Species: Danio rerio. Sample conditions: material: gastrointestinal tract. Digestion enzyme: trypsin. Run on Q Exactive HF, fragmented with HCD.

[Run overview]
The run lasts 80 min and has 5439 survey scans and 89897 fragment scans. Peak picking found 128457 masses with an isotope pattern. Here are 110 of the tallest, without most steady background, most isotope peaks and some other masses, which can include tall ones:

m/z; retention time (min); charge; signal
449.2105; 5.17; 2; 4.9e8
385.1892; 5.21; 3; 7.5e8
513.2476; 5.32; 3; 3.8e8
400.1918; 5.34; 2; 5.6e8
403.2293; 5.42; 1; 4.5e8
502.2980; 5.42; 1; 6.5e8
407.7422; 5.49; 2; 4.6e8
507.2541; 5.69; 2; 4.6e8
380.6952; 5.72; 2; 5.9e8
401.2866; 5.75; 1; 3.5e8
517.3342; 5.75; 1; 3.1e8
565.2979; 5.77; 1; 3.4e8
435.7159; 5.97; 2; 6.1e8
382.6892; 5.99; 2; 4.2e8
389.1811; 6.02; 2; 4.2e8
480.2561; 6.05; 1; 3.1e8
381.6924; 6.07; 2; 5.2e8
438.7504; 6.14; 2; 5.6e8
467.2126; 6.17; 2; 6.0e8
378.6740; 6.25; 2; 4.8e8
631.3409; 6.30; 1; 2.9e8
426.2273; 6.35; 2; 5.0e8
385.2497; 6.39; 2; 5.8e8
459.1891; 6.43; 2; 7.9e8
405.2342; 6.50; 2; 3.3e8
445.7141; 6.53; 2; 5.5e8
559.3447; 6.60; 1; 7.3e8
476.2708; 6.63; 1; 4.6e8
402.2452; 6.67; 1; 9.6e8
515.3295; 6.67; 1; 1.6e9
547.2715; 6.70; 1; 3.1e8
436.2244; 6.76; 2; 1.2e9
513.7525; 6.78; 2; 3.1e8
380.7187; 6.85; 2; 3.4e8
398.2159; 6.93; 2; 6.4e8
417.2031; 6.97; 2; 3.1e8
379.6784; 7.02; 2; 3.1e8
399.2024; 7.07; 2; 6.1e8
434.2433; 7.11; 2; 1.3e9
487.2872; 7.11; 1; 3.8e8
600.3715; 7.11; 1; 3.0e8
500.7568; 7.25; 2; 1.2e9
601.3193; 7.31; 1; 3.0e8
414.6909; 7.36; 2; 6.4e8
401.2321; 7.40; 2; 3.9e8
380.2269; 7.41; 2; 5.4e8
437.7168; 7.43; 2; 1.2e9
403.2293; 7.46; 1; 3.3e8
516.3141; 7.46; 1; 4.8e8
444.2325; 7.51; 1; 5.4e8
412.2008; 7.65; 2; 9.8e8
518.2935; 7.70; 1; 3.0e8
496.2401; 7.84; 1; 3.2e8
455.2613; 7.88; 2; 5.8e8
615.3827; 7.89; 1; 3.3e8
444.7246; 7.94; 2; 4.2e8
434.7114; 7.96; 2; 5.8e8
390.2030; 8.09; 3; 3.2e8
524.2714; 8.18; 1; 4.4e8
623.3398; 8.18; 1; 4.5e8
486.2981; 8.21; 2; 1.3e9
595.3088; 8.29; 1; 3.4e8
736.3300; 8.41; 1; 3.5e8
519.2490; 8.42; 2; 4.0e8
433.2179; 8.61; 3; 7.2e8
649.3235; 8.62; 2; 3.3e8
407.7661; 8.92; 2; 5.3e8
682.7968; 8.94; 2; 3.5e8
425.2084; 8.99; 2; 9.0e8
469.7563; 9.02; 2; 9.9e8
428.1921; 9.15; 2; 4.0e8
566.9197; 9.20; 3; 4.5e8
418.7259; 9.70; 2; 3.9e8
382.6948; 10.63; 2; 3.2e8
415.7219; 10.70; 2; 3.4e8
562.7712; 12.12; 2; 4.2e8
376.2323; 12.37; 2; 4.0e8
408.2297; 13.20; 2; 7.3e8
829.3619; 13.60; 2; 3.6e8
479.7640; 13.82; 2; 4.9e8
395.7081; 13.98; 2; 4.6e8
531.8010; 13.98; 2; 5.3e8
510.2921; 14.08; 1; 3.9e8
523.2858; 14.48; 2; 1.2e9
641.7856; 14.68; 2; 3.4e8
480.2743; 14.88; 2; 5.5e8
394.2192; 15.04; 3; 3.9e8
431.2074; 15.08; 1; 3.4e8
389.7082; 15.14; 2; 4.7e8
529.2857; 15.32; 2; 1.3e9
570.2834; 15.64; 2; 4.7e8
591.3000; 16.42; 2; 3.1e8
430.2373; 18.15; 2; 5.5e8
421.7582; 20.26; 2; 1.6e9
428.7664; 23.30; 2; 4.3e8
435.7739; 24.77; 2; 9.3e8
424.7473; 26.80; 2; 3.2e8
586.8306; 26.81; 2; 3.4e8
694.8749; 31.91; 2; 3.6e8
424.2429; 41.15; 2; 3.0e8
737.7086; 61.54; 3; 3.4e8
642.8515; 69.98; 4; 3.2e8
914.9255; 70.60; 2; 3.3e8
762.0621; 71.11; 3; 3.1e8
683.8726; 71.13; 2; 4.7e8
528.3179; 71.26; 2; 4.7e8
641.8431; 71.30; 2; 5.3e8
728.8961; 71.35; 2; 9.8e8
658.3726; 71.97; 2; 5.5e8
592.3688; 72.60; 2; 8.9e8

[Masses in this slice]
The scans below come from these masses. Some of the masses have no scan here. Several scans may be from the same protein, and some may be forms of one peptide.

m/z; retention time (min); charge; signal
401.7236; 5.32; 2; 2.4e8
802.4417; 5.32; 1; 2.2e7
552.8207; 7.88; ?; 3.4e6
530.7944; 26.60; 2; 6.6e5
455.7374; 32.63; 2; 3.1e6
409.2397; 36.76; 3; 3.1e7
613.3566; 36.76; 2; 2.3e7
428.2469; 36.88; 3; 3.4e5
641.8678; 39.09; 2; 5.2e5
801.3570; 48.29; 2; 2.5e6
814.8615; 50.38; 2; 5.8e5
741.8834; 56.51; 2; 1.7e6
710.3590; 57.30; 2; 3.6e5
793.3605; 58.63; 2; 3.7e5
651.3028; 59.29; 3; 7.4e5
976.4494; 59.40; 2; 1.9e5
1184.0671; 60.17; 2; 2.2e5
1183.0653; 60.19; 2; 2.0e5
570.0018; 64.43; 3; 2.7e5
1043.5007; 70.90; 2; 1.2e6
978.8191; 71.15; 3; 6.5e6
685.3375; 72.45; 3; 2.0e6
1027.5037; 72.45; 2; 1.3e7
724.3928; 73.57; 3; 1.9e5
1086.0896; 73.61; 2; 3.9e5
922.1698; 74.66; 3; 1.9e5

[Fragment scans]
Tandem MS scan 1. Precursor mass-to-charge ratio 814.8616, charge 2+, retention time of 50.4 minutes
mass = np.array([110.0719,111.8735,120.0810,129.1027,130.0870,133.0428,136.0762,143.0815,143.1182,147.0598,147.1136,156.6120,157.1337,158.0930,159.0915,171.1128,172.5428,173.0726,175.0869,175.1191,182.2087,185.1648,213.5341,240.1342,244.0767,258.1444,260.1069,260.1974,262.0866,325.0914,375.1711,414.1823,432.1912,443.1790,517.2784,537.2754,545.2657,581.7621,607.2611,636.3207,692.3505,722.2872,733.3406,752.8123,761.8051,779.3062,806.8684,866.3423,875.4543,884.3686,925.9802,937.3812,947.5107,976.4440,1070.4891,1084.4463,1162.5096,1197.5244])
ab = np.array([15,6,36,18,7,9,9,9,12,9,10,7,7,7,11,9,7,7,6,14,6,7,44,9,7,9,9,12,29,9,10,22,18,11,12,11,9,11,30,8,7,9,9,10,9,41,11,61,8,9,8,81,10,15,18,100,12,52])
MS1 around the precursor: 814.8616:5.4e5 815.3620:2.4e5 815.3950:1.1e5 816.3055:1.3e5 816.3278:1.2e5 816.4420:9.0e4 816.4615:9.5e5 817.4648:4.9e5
What it could be: no peptide assigned

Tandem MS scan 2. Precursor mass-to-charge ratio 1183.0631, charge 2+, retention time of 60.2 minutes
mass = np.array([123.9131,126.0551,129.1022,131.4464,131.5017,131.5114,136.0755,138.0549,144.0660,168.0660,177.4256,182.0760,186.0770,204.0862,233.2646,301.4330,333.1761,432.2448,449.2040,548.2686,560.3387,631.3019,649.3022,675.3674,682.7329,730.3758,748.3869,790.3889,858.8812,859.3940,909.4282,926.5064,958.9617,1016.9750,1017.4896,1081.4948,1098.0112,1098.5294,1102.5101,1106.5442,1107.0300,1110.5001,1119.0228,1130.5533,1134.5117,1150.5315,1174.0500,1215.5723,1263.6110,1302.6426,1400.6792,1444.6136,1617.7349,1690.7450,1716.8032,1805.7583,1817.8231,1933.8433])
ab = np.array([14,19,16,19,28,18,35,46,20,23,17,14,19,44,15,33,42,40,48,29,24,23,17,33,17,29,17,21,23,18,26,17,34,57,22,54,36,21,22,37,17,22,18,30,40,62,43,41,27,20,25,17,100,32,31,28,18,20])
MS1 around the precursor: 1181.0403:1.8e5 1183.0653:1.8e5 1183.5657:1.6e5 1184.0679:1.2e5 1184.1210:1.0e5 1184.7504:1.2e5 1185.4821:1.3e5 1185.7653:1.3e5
What it could be:
* GLYDVTVGC(+57.02)HLSC(+57.02)LDDKVEGK [99%]
Peak identities:
m/z 1617.7349: y_14
m/z 1150.5315: y_10
m/z 1016.9750: b_18(2+)
m/z 1081.4948: b_19(2+)
m/z 449.2040: b_4
m/z 1174.0500: precursor-18(2+)
m/z 333.1761: y_3
m/z 1215.5723: b_11
m/z 432.2448: y_4
m/z 1098.0112: y_19(2+)
m/z 136.0755: immonium Y
m/z 958.9617: y_17(2+)
m/z 675.3674: y_6
m/z 1690.7450: b_15
m/z 1716.8032: y_15
m/z 548.2686: b_5
m/z 730.3758: b_7-18
m/z 1805.7583: b_16
m/z 1263.6110: y_11
m/z 909.4282: y_16(2+)
m/z 1400.6792: y_12
m/z 560.3387: y_5
m/z 631.3019: b_6-18
m/z 1102.5101: b_10
m/z 790.3889: y_7
m/z 1933.8433: b_17
m/z 1817.8231: y_16
m/z 748.3869: b_7
m/z 1444.6136: b_13-18
m/z 129.1022: y_1-18

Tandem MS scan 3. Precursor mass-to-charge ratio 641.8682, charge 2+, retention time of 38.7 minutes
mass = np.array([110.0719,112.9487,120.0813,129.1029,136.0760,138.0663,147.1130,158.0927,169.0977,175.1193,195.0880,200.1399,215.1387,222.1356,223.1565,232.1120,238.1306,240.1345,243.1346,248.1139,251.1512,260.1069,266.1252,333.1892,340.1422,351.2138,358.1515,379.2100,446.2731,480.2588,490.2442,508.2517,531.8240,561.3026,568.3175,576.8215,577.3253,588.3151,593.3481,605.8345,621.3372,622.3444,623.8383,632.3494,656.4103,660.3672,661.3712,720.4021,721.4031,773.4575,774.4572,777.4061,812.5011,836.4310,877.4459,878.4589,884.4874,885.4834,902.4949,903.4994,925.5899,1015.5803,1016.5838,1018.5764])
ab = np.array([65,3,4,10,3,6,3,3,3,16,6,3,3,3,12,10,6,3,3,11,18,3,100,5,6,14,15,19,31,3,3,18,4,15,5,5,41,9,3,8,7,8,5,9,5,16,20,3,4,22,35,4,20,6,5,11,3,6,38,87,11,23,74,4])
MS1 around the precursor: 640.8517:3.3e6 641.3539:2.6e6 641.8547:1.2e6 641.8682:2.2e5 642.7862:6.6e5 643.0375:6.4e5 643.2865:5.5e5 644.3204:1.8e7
What it could be:
* GYHLGVTPAVIR [70%]
Peak identities:
m/z 110.0719: immonium H
m/z 812.5011: y_8
m/z 175.1193: y_1
m/z 358.1515: b_3
m/z 925.5899: y_9
m/z 878.4589: b_9-18
m/z 340.1422: b_3-18
m/z 656.4103: y_6
m/z 531.8240: y_10(2+)
m/z 136.0760: immonium Y
m/z 158.0927: y_1-17

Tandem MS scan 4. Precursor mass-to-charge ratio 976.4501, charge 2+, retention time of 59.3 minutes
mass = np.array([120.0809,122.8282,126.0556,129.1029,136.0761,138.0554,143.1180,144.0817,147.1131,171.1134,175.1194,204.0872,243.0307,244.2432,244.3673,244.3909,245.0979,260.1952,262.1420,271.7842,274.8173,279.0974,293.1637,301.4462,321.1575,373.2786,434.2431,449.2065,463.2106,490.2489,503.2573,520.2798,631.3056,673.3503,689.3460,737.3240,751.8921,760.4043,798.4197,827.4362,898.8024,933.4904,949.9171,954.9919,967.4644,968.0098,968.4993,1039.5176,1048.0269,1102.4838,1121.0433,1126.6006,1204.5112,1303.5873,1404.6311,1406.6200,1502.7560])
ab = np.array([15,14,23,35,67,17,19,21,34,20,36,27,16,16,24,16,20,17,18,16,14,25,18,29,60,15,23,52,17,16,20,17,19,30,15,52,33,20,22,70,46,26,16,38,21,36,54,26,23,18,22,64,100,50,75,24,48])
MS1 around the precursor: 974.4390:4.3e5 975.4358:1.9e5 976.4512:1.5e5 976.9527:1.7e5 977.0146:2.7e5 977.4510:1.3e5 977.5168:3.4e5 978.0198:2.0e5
Compared with scan 2, the neutral mass is about 413.23 Da lighter. Shared peaks include scan 2's b_4. Shifted by that mass: that scan's y_5 to 147.1131 (y_1 here), y_6 to 262.1420 (y_2 here), y_14 to 1204.5112 (y_10 here), y_15 to 1303.5873 (y_11 here).
What it could be:
* GLYDVTVGC(+57.02)HLSC(+57.02)LDDK [99%]
Peak identities:
m/z 1204.5112: y_10
m/z 1404.6311: y_12
m/z 136.0761: immonium Y
m/z 449.2065: b_4
m/z 737.3240: y_6
m/z 1303.5873: y_11
m/z 129.1029: y_1-18
m/z 147.1131: y_1
m/z 171.1134: b_2
m/z 631.3056: b_6-18
m/z 143.1180: a_2
m/z 1102.4838: b_10
m/z 262.1420: y_2
m/z 490.2489: y_4

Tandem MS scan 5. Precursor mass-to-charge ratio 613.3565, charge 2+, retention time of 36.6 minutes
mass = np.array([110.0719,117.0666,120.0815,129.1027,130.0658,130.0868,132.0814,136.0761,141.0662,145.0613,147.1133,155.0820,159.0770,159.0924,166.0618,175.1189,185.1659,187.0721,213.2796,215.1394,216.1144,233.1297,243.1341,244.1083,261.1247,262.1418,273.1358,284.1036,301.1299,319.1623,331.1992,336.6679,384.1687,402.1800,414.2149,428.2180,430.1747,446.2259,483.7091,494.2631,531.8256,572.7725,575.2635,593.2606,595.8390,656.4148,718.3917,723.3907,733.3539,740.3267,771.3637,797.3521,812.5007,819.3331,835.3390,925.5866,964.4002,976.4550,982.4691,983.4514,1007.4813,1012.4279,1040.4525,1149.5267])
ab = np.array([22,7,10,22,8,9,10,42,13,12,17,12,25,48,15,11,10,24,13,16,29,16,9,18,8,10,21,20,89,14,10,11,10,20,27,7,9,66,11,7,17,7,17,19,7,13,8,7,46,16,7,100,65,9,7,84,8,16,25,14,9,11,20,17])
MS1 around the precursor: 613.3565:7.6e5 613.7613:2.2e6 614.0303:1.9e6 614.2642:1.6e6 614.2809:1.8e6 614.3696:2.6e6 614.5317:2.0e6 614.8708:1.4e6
What it could be:
* YHLGVTPAVIR [99%]
Peak identities:
m/z 301.1299: b_2
m/z 925.5866: y_9
m/z 812.5007: y_8
m/z 136.0761: immonium Y
m/z 414.2149: b_3
m/z 110.0719: immonium H
m/z 273.1358: a_2
m/z 531.8256: y_10(2+)
m/z 656.4148: y_6
m/z 175.1189: y_1

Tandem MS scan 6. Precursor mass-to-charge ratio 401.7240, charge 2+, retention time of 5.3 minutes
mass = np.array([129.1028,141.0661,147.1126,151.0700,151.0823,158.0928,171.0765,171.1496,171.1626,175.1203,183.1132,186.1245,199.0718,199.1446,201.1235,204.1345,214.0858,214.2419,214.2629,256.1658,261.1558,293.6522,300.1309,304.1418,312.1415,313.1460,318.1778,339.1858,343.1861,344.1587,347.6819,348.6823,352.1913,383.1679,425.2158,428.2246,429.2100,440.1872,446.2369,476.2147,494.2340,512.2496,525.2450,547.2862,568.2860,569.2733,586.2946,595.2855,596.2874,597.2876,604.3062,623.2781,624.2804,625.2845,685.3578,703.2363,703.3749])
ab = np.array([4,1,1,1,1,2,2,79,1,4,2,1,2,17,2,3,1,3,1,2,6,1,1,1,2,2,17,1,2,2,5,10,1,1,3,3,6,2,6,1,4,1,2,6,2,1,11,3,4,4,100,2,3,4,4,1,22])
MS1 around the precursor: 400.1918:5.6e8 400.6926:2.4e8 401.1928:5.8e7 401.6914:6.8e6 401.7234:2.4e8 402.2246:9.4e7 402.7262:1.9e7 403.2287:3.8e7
What it could be:
* VVGTQGGGK [99%]
Peak identities:
m/z 604.3062: y_7
m/z 171.1496: a_2
m/z 703.3749: y_8
m/z 318.1778: y_4
m/z 199.1446: b_2
m/z 586.2946: y_7-18
m/z 547.2862: y_6
m/z 261.1558: y_3
m/z 429.2100: y_5-17
m/z 446.2369: y_5
m/z 129.1028: y_1-18
m/z 685.3578: y_8-18
m/z 204.1345: y_2
m/z 343.1861: y_8-18(2+)
m/z 344.1587: internal-GTQG
m/z 256.1658: b_3
m/z 147.1126: y_1
m/z 186.1245: y_2-18
m/z 352.1913: y_8(2+)
m/z 300.1309: internal-QGGG
m/z 293.6522: y_7-18(2+)

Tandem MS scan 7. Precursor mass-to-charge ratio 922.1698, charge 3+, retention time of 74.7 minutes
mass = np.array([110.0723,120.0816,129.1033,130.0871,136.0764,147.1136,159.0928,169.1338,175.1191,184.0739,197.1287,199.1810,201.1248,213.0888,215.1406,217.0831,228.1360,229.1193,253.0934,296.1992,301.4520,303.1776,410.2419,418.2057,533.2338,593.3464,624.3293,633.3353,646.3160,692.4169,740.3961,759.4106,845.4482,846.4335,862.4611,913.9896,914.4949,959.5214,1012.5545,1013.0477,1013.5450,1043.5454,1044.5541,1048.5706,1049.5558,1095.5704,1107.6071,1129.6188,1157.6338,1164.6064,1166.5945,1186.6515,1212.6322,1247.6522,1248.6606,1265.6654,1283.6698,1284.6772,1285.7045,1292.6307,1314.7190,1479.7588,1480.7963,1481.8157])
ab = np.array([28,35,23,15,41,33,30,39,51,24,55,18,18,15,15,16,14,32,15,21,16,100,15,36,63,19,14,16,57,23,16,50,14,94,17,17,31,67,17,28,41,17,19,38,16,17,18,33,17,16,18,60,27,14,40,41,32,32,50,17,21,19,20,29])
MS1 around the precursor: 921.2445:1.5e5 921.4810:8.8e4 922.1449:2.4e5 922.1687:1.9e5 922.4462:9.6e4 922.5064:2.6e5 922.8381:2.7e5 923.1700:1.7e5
What it could be:
* VPIPWVSGTSASTPVVGGILSLIN(+0.98)DQR [99%]
Peak identities:
m/z 303.1776: y_2
m/z 846.4335: y_7
m/z 959.5214: y_8
m/z 533.2338: y_4
m/z 1186.6515: y_11
m/z 646.3160: y_5
m/z 197.1287: b_2
m/z 175.1191: y_1
m/z 759.4106: y_6
m/z 1285.7045: y_12
m/z 1265.6654: b_13-18
m/z 169.1338: a_2
m/z 418.2057: y_3
m/z 1129.6188: y_10
m/z 1284.6772: y_25(2+)
m/z 229.1193: internal-IN(+0.98)
m/z 1283.6698: b_13
m/z 914.4949: y_18(2+)
m/z 159.0928: immonium W
m/z 1481.8157: y_14
m/z 692.4169: b_6
m/z 296.1992: internal-PVV
m/z 593.3464: b_5
m/z 1479.7588: b_15
m/z 201.1248: internal-LS
m/z 1095.5704: b_11
m/z 862.4611: y_17-17(2+)
m/z 1164.6064: b_12-18
m/z 410.2419: internal-PVVGG
m/z 228.1360: internal-GGI

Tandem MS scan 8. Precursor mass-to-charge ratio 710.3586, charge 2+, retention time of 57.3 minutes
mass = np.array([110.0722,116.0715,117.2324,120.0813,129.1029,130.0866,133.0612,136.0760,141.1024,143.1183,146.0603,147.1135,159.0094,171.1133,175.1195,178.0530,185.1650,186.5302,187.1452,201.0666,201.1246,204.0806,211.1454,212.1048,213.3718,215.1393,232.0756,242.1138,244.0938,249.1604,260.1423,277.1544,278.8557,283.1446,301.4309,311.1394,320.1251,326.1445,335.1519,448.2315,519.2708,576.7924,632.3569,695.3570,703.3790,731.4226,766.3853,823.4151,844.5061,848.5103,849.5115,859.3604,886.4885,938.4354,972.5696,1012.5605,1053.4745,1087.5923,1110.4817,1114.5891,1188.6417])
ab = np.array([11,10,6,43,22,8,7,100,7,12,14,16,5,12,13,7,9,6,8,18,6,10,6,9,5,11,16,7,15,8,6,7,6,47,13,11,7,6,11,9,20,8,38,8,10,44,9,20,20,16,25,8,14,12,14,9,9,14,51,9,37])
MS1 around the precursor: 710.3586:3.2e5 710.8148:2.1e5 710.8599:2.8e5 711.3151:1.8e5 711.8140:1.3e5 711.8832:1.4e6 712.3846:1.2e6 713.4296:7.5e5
What it could be:
* AC(+57.02)TDQLVLAIC(+57.02)R [99%]
Peak identities:
m/z 731.4226: y_6
m/z 632.3569: y_5
m/z 1188.6417: y_10
m/z 519.2708: y_4
m/z 844.5061: y_7
m/z 232.0756: b_2
m/z 972.5696: y_8
m/z 1087.5923: y_9
m/z 175.1195: y_1
m/z 335.1519: y_2
m/z 204.0806: a_2
m/z 448.2315: y_3
Probably mixed in: YFGDDGAFQC(+57.02)LK, charge 2, m/z 710.81; its peaks: y_1 147.1135, b_2 311.1394, y_5 695.3570, y_7 823.4151, y_8 938.4354, y_9 1053.4745

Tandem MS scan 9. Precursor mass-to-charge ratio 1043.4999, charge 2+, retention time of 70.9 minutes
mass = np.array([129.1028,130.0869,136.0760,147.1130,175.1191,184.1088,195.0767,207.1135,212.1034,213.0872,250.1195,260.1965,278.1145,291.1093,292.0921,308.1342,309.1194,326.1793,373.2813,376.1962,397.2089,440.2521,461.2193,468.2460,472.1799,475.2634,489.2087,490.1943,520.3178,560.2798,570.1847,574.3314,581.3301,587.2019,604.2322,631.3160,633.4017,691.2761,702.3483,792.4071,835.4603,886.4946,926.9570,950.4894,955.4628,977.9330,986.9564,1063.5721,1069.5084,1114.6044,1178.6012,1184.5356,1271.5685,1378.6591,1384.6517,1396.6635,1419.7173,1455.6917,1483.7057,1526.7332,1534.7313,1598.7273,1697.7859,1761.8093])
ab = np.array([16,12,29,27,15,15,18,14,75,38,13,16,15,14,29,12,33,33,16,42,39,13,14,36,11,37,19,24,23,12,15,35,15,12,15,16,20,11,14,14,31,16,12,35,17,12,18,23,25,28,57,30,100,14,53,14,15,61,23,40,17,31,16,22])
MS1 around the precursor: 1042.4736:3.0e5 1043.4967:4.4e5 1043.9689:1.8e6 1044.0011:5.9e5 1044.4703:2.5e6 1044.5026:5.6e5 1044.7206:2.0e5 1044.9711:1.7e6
What it could be:
* AYPDLAALSDNYW(+31.99)VVSNR [90%]
Peak identities:
m/z 1271.5685: y_10
m/z 1455.6917: y_12
m/z 1384.6517: y_11
m/z 376.1962: y_3
m/z 1526.7332: y_13
m/z 397.2089: internal-PDLA
m/z 475.2634: y_4
m/z 468.2460: internal-PDLAA
m/z 574.3314: y_5
m/z 1184.5356: y_9
m/z 136.0760: immonium Y
m/z 1069.5084: y_8
m/z 955.4628: y_7
m/z 631.3160: b_6
m/z 175.1191: y_1
m/z 581.3301: internal-PDLAAL
m/z 207.1135: a_2
m/z 792.4071: y_6
m/z 702.3483: b_7

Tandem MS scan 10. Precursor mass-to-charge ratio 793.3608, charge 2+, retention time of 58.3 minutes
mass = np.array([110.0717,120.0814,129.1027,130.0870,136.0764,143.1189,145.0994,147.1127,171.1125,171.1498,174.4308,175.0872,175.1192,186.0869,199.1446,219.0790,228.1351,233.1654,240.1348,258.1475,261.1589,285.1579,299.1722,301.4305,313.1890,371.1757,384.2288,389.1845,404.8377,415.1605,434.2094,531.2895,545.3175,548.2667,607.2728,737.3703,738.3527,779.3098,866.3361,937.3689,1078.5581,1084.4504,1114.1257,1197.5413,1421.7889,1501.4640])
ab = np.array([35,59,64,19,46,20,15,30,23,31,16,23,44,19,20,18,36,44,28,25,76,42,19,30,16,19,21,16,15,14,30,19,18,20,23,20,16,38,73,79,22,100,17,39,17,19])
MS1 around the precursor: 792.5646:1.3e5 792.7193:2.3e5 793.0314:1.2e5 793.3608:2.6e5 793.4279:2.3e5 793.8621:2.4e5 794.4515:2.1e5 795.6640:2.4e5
What it could be:
* GISMLFASGDSGAGC(+57.02)R [99%]
Peak identities:
m/z 1084.4504: y_11
m/z 937.3689: y_10
m/z 261.1589: internal-LF
m/z 866.3361: y_9
m/z 120.0814: immonium F
m/z 175.1192: y_1
m/z 233.1654: internal-LF-28
m/z 1197.5413: y_12
m/z 779.3098: y_8
m/z 240.1348: b_3-18
m/z 258.1475: b_3
m/z 607.2728: y_6
m/z 171.1125: b_2
m/z 143.1189: a_2
m/z 186.0869: internal-GAG
m/z 371.1757: b_4-18
m/z 219.0790: internal-SM
m/z 389.1845: b_4

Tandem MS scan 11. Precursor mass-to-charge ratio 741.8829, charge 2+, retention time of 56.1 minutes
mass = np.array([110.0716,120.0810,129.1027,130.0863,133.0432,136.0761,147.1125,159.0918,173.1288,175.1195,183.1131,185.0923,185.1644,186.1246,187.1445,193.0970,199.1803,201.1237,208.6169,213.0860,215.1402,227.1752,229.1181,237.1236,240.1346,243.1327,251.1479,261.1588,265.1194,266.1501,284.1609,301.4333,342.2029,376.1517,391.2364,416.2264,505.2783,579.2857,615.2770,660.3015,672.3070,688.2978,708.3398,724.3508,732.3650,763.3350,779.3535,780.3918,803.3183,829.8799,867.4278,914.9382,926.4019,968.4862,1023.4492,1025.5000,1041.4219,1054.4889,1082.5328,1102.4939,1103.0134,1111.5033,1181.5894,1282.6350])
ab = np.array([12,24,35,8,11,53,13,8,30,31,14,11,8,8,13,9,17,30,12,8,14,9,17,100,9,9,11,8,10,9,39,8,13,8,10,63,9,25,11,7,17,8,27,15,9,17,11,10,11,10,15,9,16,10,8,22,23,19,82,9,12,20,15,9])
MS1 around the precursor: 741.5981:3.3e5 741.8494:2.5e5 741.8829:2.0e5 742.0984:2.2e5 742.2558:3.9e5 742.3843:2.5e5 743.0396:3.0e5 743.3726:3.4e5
What it could be:
* VTTVGGTSFQNPFK [99%]
Peak identities:
m/z 1082.5328: y_10
m/z 284.1609: b_3-18
m/z 129.1027: y_1-18
m/z 173.1288: a_2
m/z 201.1237: b_2
m/z 120.0810: immonium F
m/z 1025.5000: y_9
m/z 1181.5894: y_11
m/z 867.4278: y_7
m/z 183.1131: b_2-18
m/z 147.1125: y_1
m/z 391.2364: y_3
m/z 968.4862: y_8
m/z 780.3918: y_6
m/z 505.2783: y_4
m/z 1282.6350: y_12
m/z 130.0863: y_1-17

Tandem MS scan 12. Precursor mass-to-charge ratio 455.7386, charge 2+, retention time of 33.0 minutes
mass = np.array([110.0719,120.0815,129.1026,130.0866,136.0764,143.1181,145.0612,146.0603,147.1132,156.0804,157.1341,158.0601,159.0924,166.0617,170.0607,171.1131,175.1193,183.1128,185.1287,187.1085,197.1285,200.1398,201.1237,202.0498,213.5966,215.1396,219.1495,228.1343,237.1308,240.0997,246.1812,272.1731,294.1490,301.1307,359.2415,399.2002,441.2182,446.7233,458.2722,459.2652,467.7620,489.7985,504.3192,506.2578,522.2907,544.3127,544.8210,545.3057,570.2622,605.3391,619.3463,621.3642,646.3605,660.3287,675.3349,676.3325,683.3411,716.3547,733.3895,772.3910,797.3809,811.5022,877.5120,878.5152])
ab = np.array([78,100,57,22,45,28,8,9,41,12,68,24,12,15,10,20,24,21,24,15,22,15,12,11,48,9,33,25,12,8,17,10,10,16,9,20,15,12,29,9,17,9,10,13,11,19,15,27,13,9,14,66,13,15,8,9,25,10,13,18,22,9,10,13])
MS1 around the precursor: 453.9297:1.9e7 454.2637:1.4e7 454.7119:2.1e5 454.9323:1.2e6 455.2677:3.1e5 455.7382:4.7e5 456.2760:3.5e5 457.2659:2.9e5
What it could be:
* INIEFM(+15.99)K [99%]
Peak identities:
m/z 120.0815: immonium F
m/z 129.1026: y_1-18
m/z 147.1132: y_1
m/z 683.3411: y_5
m/z 228.1343: b_2
m/z 797.3809: y_6
m/z 130.0866: y_1-17
m/z 399.2002: y_6(2+)
m/z 200.1398: a_2
m/z 441.2182: y_3
m/z 619.3463: y_5-64
m/z 570.2622: y_4
m/z 733.3895: y_6-64
m/z 294.1490: y_2

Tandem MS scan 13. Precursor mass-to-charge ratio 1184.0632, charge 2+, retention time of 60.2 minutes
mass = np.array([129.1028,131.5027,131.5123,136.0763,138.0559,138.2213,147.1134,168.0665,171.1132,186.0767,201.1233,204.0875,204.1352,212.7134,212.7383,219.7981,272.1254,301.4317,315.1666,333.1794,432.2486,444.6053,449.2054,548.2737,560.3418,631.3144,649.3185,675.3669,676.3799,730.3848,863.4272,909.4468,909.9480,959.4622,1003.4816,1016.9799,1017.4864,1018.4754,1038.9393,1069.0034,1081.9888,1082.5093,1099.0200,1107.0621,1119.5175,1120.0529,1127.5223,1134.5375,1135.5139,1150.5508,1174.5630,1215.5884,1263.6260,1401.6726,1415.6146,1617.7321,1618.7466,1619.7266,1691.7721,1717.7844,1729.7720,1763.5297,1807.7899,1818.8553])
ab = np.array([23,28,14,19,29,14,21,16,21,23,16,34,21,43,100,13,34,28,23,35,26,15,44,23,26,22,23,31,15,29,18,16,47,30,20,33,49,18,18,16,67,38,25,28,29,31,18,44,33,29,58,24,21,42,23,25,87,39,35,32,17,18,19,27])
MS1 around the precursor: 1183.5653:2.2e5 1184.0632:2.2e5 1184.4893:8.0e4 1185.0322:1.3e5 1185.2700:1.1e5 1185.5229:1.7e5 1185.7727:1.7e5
What it could be:
* GLYDVTVGC(+57.02)HLSC(+57.02)LDDKVEGK at M+2 [99%]
Peak identities:
m/z 1618.7466: y_14 iso1
m/z 1174.5630: precursor-17(2+)
m/z 1017.4864: b_18(2+) iso1
m/z 909.9480: y_16(2+) iso1
m/z 449.2054: b_4
m/z 333.1794: y_3
m/z 1016.9799: b_18(2+)
m/z 675.3669: y_6
m/z 730.3848: b_7-18
m/z 1150.5508: y_10
m/z 432.2486: y_4
m/z 560.3418: y_5
m/z 1617.7321: y_14
m/z 1215.5884: b_11
m/z 548.2737: b_5
m/z 129.1028: y_1-18
m/z 315.1666: y_3-18
m/z 649.3185: b_6
m/z 631.3144: b_6-18
m/z 204.1352: y_2
m/z 1263.6260: y_11
m/z 171.1132: b_2
m/z 147.1134: y_1
m/z 136.0763: immonium Y
m/z 909.4468: y_16(2+)

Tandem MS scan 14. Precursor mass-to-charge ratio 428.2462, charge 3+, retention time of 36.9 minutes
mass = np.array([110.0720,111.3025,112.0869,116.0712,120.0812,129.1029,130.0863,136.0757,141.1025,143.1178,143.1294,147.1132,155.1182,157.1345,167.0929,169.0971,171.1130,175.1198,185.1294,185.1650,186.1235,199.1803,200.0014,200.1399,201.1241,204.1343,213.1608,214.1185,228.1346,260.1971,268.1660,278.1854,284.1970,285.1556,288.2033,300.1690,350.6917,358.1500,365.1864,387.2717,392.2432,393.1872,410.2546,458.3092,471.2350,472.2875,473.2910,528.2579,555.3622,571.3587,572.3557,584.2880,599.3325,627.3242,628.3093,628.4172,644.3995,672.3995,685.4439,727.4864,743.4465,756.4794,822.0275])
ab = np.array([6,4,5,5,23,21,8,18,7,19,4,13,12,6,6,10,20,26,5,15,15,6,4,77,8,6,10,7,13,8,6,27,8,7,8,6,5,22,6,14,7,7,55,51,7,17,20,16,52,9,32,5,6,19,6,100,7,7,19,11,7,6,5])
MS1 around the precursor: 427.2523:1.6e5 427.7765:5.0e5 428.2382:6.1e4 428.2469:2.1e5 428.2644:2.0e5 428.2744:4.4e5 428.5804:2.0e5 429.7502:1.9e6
Relative to scan 5, the neutral mass is about 57.02 Da heavier. Shared peaks include that scan's y_1. Moved by the same mass: that scan's b_2 to 358.1500 (b_3 here), b_3 to 471.2350 (b_4 here).
What it could be:
* GYHLGVTPAVIR [99%]
Peak identities:
m/z 555.3622: y_5
m/z 458.3092: y_4
m/z 278.1854: y_5(2+)
m/z 175.1198: y_1
m/z 358.1500: b_3
m/z 627.3242: b_6
m/z 136.0757: immonium Y
m/z 528.2579: b_5
m/z 387.2717: y_3
m/z 288.2033: y_2
m/z 284.1970: internal-AVI
m/z 471.2350: b_4
m/z 110.0720: immonium H
m/z 599.3325: a_6
m/z 268.1660: internal-PAV
m/z 112.0869: immonium R-17

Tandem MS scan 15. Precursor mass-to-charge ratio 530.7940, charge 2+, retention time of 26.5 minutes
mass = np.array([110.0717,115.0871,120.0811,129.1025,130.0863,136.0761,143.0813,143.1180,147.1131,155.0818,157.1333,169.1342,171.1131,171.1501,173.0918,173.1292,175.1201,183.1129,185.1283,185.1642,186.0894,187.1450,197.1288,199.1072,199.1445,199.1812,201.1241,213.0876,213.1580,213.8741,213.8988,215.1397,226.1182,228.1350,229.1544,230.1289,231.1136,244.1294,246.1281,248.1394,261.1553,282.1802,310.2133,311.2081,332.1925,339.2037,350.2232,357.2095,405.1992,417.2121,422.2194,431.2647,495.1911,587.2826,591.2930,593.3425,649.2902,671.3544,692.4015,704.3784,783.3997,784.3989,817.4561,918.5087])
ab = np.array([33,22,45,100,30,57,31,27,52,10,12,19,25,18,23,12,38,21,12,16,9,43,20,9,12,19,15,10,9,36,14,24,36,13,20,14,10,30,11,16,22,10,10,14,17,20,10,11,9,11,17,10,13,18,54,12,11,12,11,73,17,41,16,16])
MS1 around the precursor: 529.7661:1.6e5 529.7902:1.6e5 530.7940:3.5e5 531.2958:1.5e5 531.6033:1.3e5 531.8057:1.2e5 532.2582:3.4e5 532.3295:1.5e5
What it could be:
* AATLLC(+57.02)VANK [99%]
Peak identities:
m/z 129.1025: y_1-18
m/z 704.3784: y_6
m/z 591.2930: y_5
m/z 147.1131: y_1
m/z 226.1182: b_3-18
m/z 143.0813: b_2
m/z 130.0863: y_1-17
m/z 244.1294: b_3
m/z 115.0871: a_2
m/z 261.1553: y_2
m/z 339.2037: b_4-18
m/z 332.1925: y_3
m/z 918.5087: y_8
m/z 817.4561: y_7
m/z 357.2095: b_4
m/z 431.2647: y_4

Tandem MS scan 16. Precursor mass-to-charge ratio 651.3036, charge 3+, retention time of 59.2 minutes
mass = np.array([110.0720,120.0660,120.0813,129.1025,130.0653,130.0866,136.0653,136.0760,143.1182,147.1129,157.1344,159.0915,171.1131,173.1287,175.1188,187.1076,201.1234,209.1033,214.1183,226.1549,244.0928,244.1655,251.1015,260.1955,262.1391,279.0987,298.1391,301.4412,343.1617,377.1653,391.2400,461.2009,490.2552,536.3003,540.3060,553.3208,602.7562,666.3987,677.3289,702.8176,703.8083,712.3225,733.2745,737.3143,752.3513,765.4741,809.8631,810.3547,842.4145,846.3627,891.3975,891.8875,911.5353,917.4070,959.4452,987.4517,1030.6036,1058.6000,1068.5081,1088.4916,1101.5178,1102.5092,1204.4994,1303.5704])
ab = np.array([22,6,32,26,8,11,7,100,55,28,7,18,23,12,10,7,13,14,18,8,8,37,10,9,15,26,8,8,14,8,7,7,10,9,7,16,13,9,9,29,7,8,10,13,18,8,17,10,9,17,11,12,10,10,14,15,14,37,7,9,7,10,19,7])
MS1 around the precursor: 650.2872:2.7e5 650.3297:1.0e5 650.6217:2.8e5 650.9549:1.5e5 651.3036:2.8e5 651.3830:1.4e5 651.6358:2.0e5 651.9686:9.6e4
Same neutral mass as scan 4, in a different charge state and at about the same time. The peaks in common include that scan's b_2, y_1, y_2, y_4, y_6, y_10 and y_11.
What it could be:
* GLYDVTVGC(+57.02)HLSC(+57.02)LDDK [99%]
Peak identities:
m/z 136.0760: immonium Y
m/z 143.1182: a_2
m/z 702.8176: y_12(2+)
m/z 147.1129: y_1
m/z 129.1025: y_1-18
m/z 279.0987: internal-YD
m/z 171.1131: b_2
m/z 110.0720: immonium H
m/z 1204.4994: y_10
m/z 752.3513: y_13(2+)
m/z 809.8631: y_14(2+)
m/z 262.1391: y_2
m/z 987.4517: y_8
m/z 201.1234: internal-VT
m/z 737.3143: y_6
m/z 602.7562: y_10(2+)
m/z 173.1287: internal-VT-28
m/z 891.3975: y_15(2+)
m/z 130.0866: y_1-17
m/z 490.2552: y_4
m/z 1102.5092: b_10
m/z 251.1015: internal-YD-28
m/z 377.1653: y_3
m/z 1303.5704: y_11

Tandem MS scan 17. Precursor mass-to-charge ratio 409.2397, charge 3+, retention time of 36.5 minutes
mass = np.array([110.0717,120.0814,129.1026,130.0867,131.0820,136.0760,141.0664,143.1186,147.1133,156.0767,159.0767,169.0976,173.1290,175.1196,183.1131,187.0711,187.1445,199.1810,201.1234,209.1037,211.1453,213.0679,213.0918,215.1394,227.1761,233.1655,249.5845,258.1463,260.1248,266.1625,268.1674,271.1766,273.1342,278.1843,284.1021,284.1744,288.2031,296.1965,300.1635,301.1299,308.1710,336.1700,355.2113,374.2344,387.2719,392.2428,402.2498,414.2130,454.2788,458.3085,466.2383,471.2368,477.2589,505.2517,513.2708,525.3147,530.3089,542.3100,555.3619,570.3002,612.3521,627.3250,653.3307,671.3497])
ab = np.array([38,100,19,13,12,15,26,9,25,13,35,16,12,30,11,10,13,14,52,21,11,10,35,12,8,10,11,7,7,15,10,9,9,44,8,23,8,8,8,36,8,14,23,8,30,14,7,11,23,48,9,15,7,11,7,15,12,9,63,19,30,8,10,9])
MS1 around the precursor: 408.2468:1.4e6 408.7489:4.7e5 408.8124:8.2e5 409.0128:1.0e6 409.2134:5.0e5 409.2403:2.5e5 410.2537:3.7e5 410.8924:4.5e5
Same neutral mass as scan 5, at another charge and at about the same time. Shared peaks include that scan's b_2, b_3 and y_1.
What it could be:
* YHLGVTPAVIR [99%]
Peak identities:
m/z 555.3619: y_5
m/z 458.3085: y_4
m/z 278.1843: y_5(2+)
m/z 110.0717: immonium H
m/z 301.1299: b_2
m/z 175.1196: y_1
m/z 387.2719: y_3
m/z 570.3002: b_5
m/z 136.0760: immonium Y
m/z 471.2368: b_4
m/z 414.2130: b_3
m/z 268.1674: internal-PAV
m/z 273.1342: a_2
m/z 671.3497: b_6
m/z 271.1766: y_2-17
m/z 542.3100: a_5
m/z 288.2031: y_2
m/z 308.1710: internal-HLG
m/z 258.1463: internal-GVT

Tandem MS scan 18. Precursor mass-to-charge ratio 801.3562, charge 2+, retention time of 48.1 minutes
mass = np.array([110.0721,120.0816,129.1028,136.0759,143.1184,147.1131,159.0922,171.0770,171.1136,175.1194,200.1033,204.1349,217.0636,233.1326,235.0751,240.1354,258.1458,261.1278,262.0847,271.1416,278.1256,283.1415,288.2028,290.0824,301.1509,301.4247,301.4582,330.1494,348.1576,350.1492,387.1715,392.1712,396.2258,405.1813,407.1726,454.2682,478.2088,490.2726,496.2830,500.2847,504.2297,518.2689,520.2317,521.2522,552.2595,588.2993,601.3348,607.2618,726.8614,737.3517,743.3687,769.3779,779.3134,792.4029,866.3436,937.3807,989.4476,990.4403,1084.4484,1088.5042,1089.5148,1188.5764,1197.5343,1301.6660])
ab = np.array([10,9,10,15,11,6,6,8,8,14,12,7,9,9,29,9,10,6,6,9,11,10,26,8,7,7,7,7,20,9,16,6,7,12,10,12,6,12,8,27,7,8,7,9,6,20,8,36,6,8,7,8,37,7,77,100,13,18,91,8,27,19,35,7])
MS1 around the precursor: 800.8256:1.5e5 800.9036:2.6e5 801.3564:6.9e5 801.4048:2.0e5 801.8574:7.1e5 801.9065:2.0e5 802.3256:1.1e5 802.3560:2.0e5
Compared with scan 10, this peptide measures about 15.99 Da heavier. Recurring here: that scan's b_3, y_1, y_6, y_8, y_9, y_10, y_11 and y_12. Shifted by that mass: that scan's b_4 to 405.1813.
What it could be:
* GISM(+15.99)LFASGDSGAGC(+57.02)R [99%]
Peak identities:
m/z 937.3807: y_10
m/z 1084.4484: y_11
m/z 866.3436: y_9
m/z 779.3134: y_8
m/z 607.2618: y_6
m/z 1197.5343: y_12
m/z 235.0751: internal-SM(+15.99)
m/z 348.1576: internal-ISM(+15.99)
m/z 387.1715: b_4-18
m/z 175.1194: y_1
m/z 454.2682: b_5-64
m/z 405.1813: b_4
m/z 490.2726: a_5
m/z 143.1184: a_2
m/z 258.1458: b_3
m/z 240.1354: b_3-18
m/z 217.0636: internal-SM(+15.99)-18
m/z 120.0816: immonium F
m/z 233.1326: internal-M(+15.99)L-28
m/z 171.1136: b_2
m/z 601.3348: b_6-64
m/z 518.2689: b_5
m/z 520.2317: y_5
m/z 330.1494: internal-ISM(+15.99)-18
m/z 392.1712: y_3
m/z 261.1278: internal-M(+15.99)L
Probably mixed in: QATIVVMDQDPDIR, charge 2, m/z 800.90; its peaks: b_2 200.1033, y_2 288.2028, b_3 301.1509, y_4 500.2847, y_6 743.3687, y_9 1088.5042

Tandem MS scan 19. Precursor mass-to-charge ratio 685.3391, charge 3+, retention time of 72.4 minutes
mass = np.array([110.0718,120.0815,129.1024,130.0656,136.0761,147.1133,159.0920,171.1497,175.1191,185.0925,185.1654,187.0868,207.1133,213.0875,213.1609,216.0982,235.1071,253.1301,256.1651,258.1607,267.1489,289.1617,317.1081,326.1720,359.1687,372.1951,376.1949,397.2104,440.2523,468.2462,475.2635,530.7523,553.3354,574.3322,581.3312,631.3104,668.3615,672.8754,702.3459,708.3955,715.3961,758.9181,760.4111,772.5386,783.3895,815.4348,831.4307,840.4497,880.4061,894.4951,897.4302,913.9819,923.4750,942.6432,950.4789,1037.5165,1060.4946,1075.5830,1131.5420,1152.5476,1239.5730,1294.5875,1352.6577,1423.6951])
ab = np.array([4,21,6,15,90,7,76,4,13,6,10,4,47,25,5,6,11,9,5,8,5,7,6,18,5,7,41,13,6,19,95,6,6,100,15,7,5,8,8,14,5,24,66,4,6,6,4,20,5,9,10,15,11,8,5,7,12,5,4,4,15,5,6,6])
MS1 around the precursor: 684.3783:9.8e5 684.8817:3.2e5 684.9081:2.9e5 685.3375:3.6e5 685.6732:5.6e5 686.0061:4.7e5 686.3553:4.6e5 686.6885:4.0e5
Relative to scan 9, this peptide measures about 31.99 Da lighter. Shared peaks include scan 9's b_6, b_7, y_1, y_3, y_4 and y_5. Moved by the same mass: scan 9's y_6 to 760.4111, y_7 to 923.4750, y_8 to 1037.5165, y_9 to 1152.5476, y_10 to 1239.5730.
What it could be:
* AYPDLAALSDNYWVVSNR [99%]
Peak identities:
m/z 574.3322: y_5
m/z 475.2635: y_4
m/z 136.0761: immonium Y
m/z 159.0920: immonium W
m/z 760.4111: y_6
m/z 207.1133: a_2
m/z 376.1949: y_3
m/z 213.0875: internal-PD
m/z 468.2462: internal-PDLAA
m/z 326.1720: internal-PDL
m/z 581.3312: internal-PDLAAL
m/z 1239.5730: y_10
m/z 397.2104: internal-PDLA
m/z 175.1191: y_1
m/z 923.4750: y_7
m/z 235.1071: b_2
m/z 702.3459: b_7
m/z 1037.5165: y_8
m/z 289.1617: y_2
m/z 372.1951: y_6-17(2+)
m/z 631.3104: b_6
m/z 185.0925: internal-PD-28
m/z 317.1081: internal-SDN
m/z 1423.6951: y_12
m/z 815.4348: b_8
m/z 1352.6577: y_11
m/z 256.1651: internal-LAA
m/z 1294.5875: b_12
m/z 359.1687: y_3-17
m/z 1131.5420: b_11
m/z 1152.5476: y_9

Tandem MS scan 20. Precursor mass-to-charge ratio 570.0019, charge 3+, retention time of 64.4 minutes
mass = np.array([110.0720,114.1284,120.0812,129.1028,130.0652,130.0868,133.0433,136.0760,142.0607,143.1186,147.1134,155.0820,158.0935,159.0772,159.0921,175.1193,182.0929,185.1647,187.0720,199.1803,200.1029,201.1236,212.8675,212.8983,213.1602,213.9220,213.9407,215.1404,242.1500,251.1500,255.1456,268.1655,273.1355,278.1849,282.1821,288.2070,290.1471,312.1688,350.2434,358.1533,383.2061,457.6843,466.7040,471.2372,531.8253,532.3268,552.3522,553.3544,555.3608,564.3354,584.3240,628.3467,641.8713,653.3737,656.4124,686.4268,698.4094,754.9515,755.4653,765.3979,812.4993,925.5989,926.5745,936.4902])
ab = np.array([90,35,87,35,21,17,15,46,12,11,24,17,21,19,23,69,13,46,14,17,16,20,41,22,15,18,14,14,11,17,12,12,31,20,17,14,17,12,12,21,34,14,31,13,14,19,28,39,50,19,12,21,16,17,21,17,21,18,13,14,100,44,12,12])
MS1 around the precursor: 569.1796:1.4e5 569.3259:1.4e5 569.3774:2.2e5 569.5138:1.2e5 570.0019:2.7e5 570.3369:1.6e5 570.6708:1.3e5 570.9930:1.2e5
Compared with scan 14, this peptide measures about 425.27 Da heavier. Recurring here: scan 14's y_1, y_2, y_5 and y_5(2+).
What it could be:
* QAILGYHLGVTPAVIR [99%]
Peak identities:
m/z 812.4993: y_8
m/z 110.0720: immonium H
m/z 175.1193: y_1
m/z 555.3608: y_5
m/z 185.1647: internal-VI-28
m/z 136.0760: immonium Y
m/z 383.2061: b_7-18(2+)
m/z 656.4124: y_6
m/z 158.0935: y_1-17
m/z 628.3467: b_6-18
m/z 698.4094: y_13(2+)
m/z 358.1533: internal-GYH
m/z 201.1236: internal-VT
m/z 278.1849: y_5(2+)
m/z 754.9515: y_14(2+)
m/z 251.1500: internal-HL
m/z 641.8713: y_12(2+)
m/z 200.1029: b_2
m/z 213.1602: internal-VI
m/z 531.8253: y_10(2+)
m/z 288.2070: y_2
m/z 765.3979: b_7-18
m/z 471.2372: internal-LGYH
m/z 182.0929: b_2-18
m/z 936.4902: b_9-17
m/z 268.1655: internal-PAV

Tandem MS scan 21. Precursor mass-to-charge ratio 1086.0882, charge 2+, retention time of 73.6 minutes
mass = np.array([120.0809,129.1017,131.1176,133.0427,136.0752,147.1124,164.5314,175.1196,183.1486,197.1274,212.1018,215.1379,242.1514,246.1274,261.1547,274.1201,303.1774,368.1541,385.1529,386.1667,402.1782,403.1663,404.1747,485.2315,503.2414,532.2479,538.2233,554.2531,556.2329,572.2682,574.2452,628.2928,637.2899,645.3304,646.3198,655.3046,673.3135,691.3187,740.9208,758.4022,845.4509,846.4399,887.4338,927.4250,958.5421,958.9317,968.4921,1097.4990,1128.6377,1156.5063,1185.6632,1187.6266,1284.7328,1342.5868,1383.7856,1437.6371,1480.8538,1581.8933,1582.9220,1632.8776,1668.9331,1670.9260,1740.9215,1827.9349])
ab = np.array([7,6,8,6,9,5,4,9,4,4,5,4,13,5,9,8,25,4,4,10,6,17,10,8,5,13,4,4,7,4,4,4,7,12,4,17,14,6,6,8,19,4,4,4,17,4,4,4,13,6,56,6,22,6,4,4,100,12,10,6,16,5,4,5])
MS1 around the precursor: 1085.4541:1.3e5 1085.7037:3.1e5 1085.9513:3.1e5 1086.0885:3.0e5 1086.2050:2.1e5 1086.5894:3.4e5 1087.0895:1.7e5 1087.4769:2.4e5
What it could be:
* VSGTSASTPVVGGILSLINDQR [99%]
Peak identities:
m/z 1480.8538: y_14
m/z 1185.6632: y_11
m/z 303.1774: y_2
m/z 1284.7328: y_12
m/z 845.4509: y_7
m/z 958.5421: y_8
m/z 1668.9331: y_16
m/z 673.3135: b_8-18
m/z 532.2479: y_4
m/z 1128.6377: y_10
m/z 1581.8933: y_15
m/z 645.3304: y_5
m/z 175.1196: y_1
m/z 758.4022: y_6
m/z 485.2315: b_6-18
m/z 691.3187: b_8
m/z 740.9208: y_14(2+)
m/z 503.2414: b_6
m/z 572.2682: b_7-18
m/z 197.1274: internal-PV
m/z 887.4338: b_10
m/z 1383.7856: y_13
m/z 968.4921: b_11-18
m/z 628.2928: y_5-17

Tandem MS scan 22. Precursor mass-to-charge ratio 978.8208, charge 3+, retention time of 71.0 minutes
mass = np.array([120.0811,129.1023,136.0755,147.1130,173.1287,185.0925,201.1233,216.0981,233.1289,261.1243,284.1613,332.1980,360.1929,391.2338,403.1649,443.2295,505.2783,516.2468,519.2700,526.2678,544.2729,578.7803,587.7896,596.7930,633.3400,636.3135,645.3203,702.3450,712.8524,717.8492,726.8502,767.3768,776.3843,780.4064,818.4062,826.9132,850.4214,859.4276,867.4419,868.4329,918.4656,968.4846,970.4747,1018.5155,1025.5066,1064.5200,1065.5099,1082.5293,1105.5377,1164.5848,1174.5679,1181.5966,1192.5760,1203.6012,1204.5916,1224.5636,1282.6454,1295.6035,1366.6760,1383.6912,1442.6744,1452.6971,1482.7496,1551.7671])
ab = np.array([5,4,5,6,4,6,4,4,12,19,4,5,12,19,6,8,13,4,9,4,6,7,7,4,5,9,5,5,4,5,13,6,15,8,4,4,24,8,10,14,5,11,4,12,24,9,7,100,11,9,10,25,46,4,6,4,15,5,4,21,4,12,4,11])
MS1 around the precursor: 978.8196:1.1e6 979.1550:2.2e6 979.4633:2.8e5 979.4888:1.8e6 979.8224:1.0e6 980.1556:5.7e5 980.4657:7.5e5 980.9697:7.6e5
Against scan 11, the neutral mass is about 1451.69 Da heavier. The peaks in common include that scan's y_4, y_6, y_7, y_8, y_9, y_10, y_11 and y_12.
What it could be:
* NTFRPSFPASSPYVTTVGGTSFQNPFK [99%]
Peak identities:
m/z 1082.5293: y_10
m/z 1192.5760: b_11
m/z 1181.5966: y_11
m/z 1025.5066: y_9
m/z 850.4214: b_7
m/z 1383.6912: y_13
m/z 261.1243: internal-PY
m/z 391.2338: y_3
m/z 776.3843: b_14(2+)
m/z 1282.6454: y_12
m/z 868.4329: b_16-18(2+)
m/z 505.2783: y_4
m/z 726.8502: b_13(2+)
m/z 1452.6971: b_13
m/z 1018.5155: b_9
m/z 233.1289: internal-PY-28
m/z 360.1929: internal-PYV
m/z 1551.7671: b_14
m/z 1105.5377: b_10
m/z 968.4846: y_8
m/z 1174.5679: b_11-18
m/z 867.4419: y_7
m/z 519.2700: b_4
m/z 1064.5200: y_10-18
m/z 636.3135: b_12-18(2+)
m/z 1164.5848: a_11
m/z 780.4064: y_6
m/z 1065.5099: y_10-17
m/z 587.7896: b_11-18(2+)
m/z 185.0925: internal-PS
m/z 544.2729: b_10-18(2+)
m/z 147.1130: y_1
m/z 767.3768: b_14-18(2+)
m/z 717.8492: b_13-18(2+)
m/z 633.3400: y_5
m/z 136.0755: immonium Y
m/z 120.0811: immonium F
m/z 645.3203: b_12(2+)
m/z 129.1023: y_1-18
m/z 173.1287: internal-VT-28
m/z 1366.6760: y_13-17
m/z 826.9132: b_15(2+)
m/z 1482.7496: y_14
m/z 201.1233: internal-VT
m/z 216.0981: b_2
m/z 596.7930: b_11(2+)

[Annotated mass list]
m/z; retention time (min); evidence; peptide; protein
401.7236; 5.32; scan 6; VVGTQGGGK; tpp1
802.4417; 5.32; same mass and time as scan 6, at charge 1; VVGTQGGGK; tpp1
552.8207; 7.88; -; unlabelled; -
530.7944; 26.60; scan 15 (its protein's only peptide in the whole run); AATLLC(+57.02)VANK; a variant or close relative of igic1s1 (rests on one peptide)
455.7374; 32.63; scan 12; INIEFM(+15.99)K; tpp1
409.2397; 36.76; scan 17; YHLGVTPAVIR; tpp1
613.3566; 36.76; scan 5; YHLGVTPAVIR; tpp1
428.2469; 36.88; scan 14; GYHLGVTPAVIR; tpp1
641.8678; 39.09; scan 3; GYHLGVTPAVIR (uncertain); tpp1, if the peptide is right
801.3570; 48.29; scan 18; GISM(+15.99)LFASGDSGAGC(+57.02)R; tpp1
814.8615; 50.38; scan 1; unlabelled; -
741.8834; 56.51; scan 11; VTTVGGTSFQNPFK; tpp1
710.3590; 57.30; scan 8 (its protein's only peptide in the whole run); AC(+57.02)TDQLVLAIC(+57.02)R; pdlim4 (rests on one peptide)
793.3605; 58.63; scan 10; GISMLFASGDSGAGC(+57.02)R; tpp1
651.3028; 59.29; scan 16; GLYDVTVGC(+57.02)HLSC(+57.02)LDDK; tpp1
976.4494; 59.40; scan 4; GLYDVTVGC(+57.02)HLSC(+57.02)LDDK; tpp1
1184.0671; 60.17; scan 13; GLYDVTVGC(+57.02)HLSC(+57.02)LDDKVEGK at M+2; tpp1
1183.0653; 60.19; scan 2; GLYDVTVGC(+57.02)HLSC(+57.02)LDDKVEGK; tpp1
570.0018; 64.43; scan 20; QAILGYHLGVTPAVIR; tpp1
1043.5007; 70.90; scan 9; AYPDLAALSDNYW(+31.99)VVSNR; tpp1
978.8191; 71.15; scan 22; NTFRPSFPASSPYVTTVGGTSFQNPFK; tpp1
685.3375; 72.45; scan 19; AYPDLAALSDNYWVVSNR; tpp1
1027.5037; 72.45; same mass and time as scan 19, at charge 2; AYPDLAALSDNYWVVSNR; tpp1
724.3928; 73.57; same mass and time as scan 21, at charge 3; VSGTSASTPVVGGILSLINDQR; tpp1
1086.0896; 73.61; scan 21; VSGTSASTPVVGGILSLINDQR; tpp1
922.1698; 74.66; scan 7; VPIPWVSGTSASTPVVGGILSLIN(+0.98)DQR; tpp1

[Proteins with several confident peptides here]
- Scans 2, 4, 5, 6, 7, 9, 10, 11, 12, 13, 14, 16, 17, 18, 19, 20, 21 and 22: 13 peptides of Tripeptidyl-peptidase 1 (tpp1, F8W2M8). These scans cover residues 186-201, 254-262, 334-340, 345-360, 367-393, 443-487 and 509-529 of its 557 residues. Scan 3 may belong here too.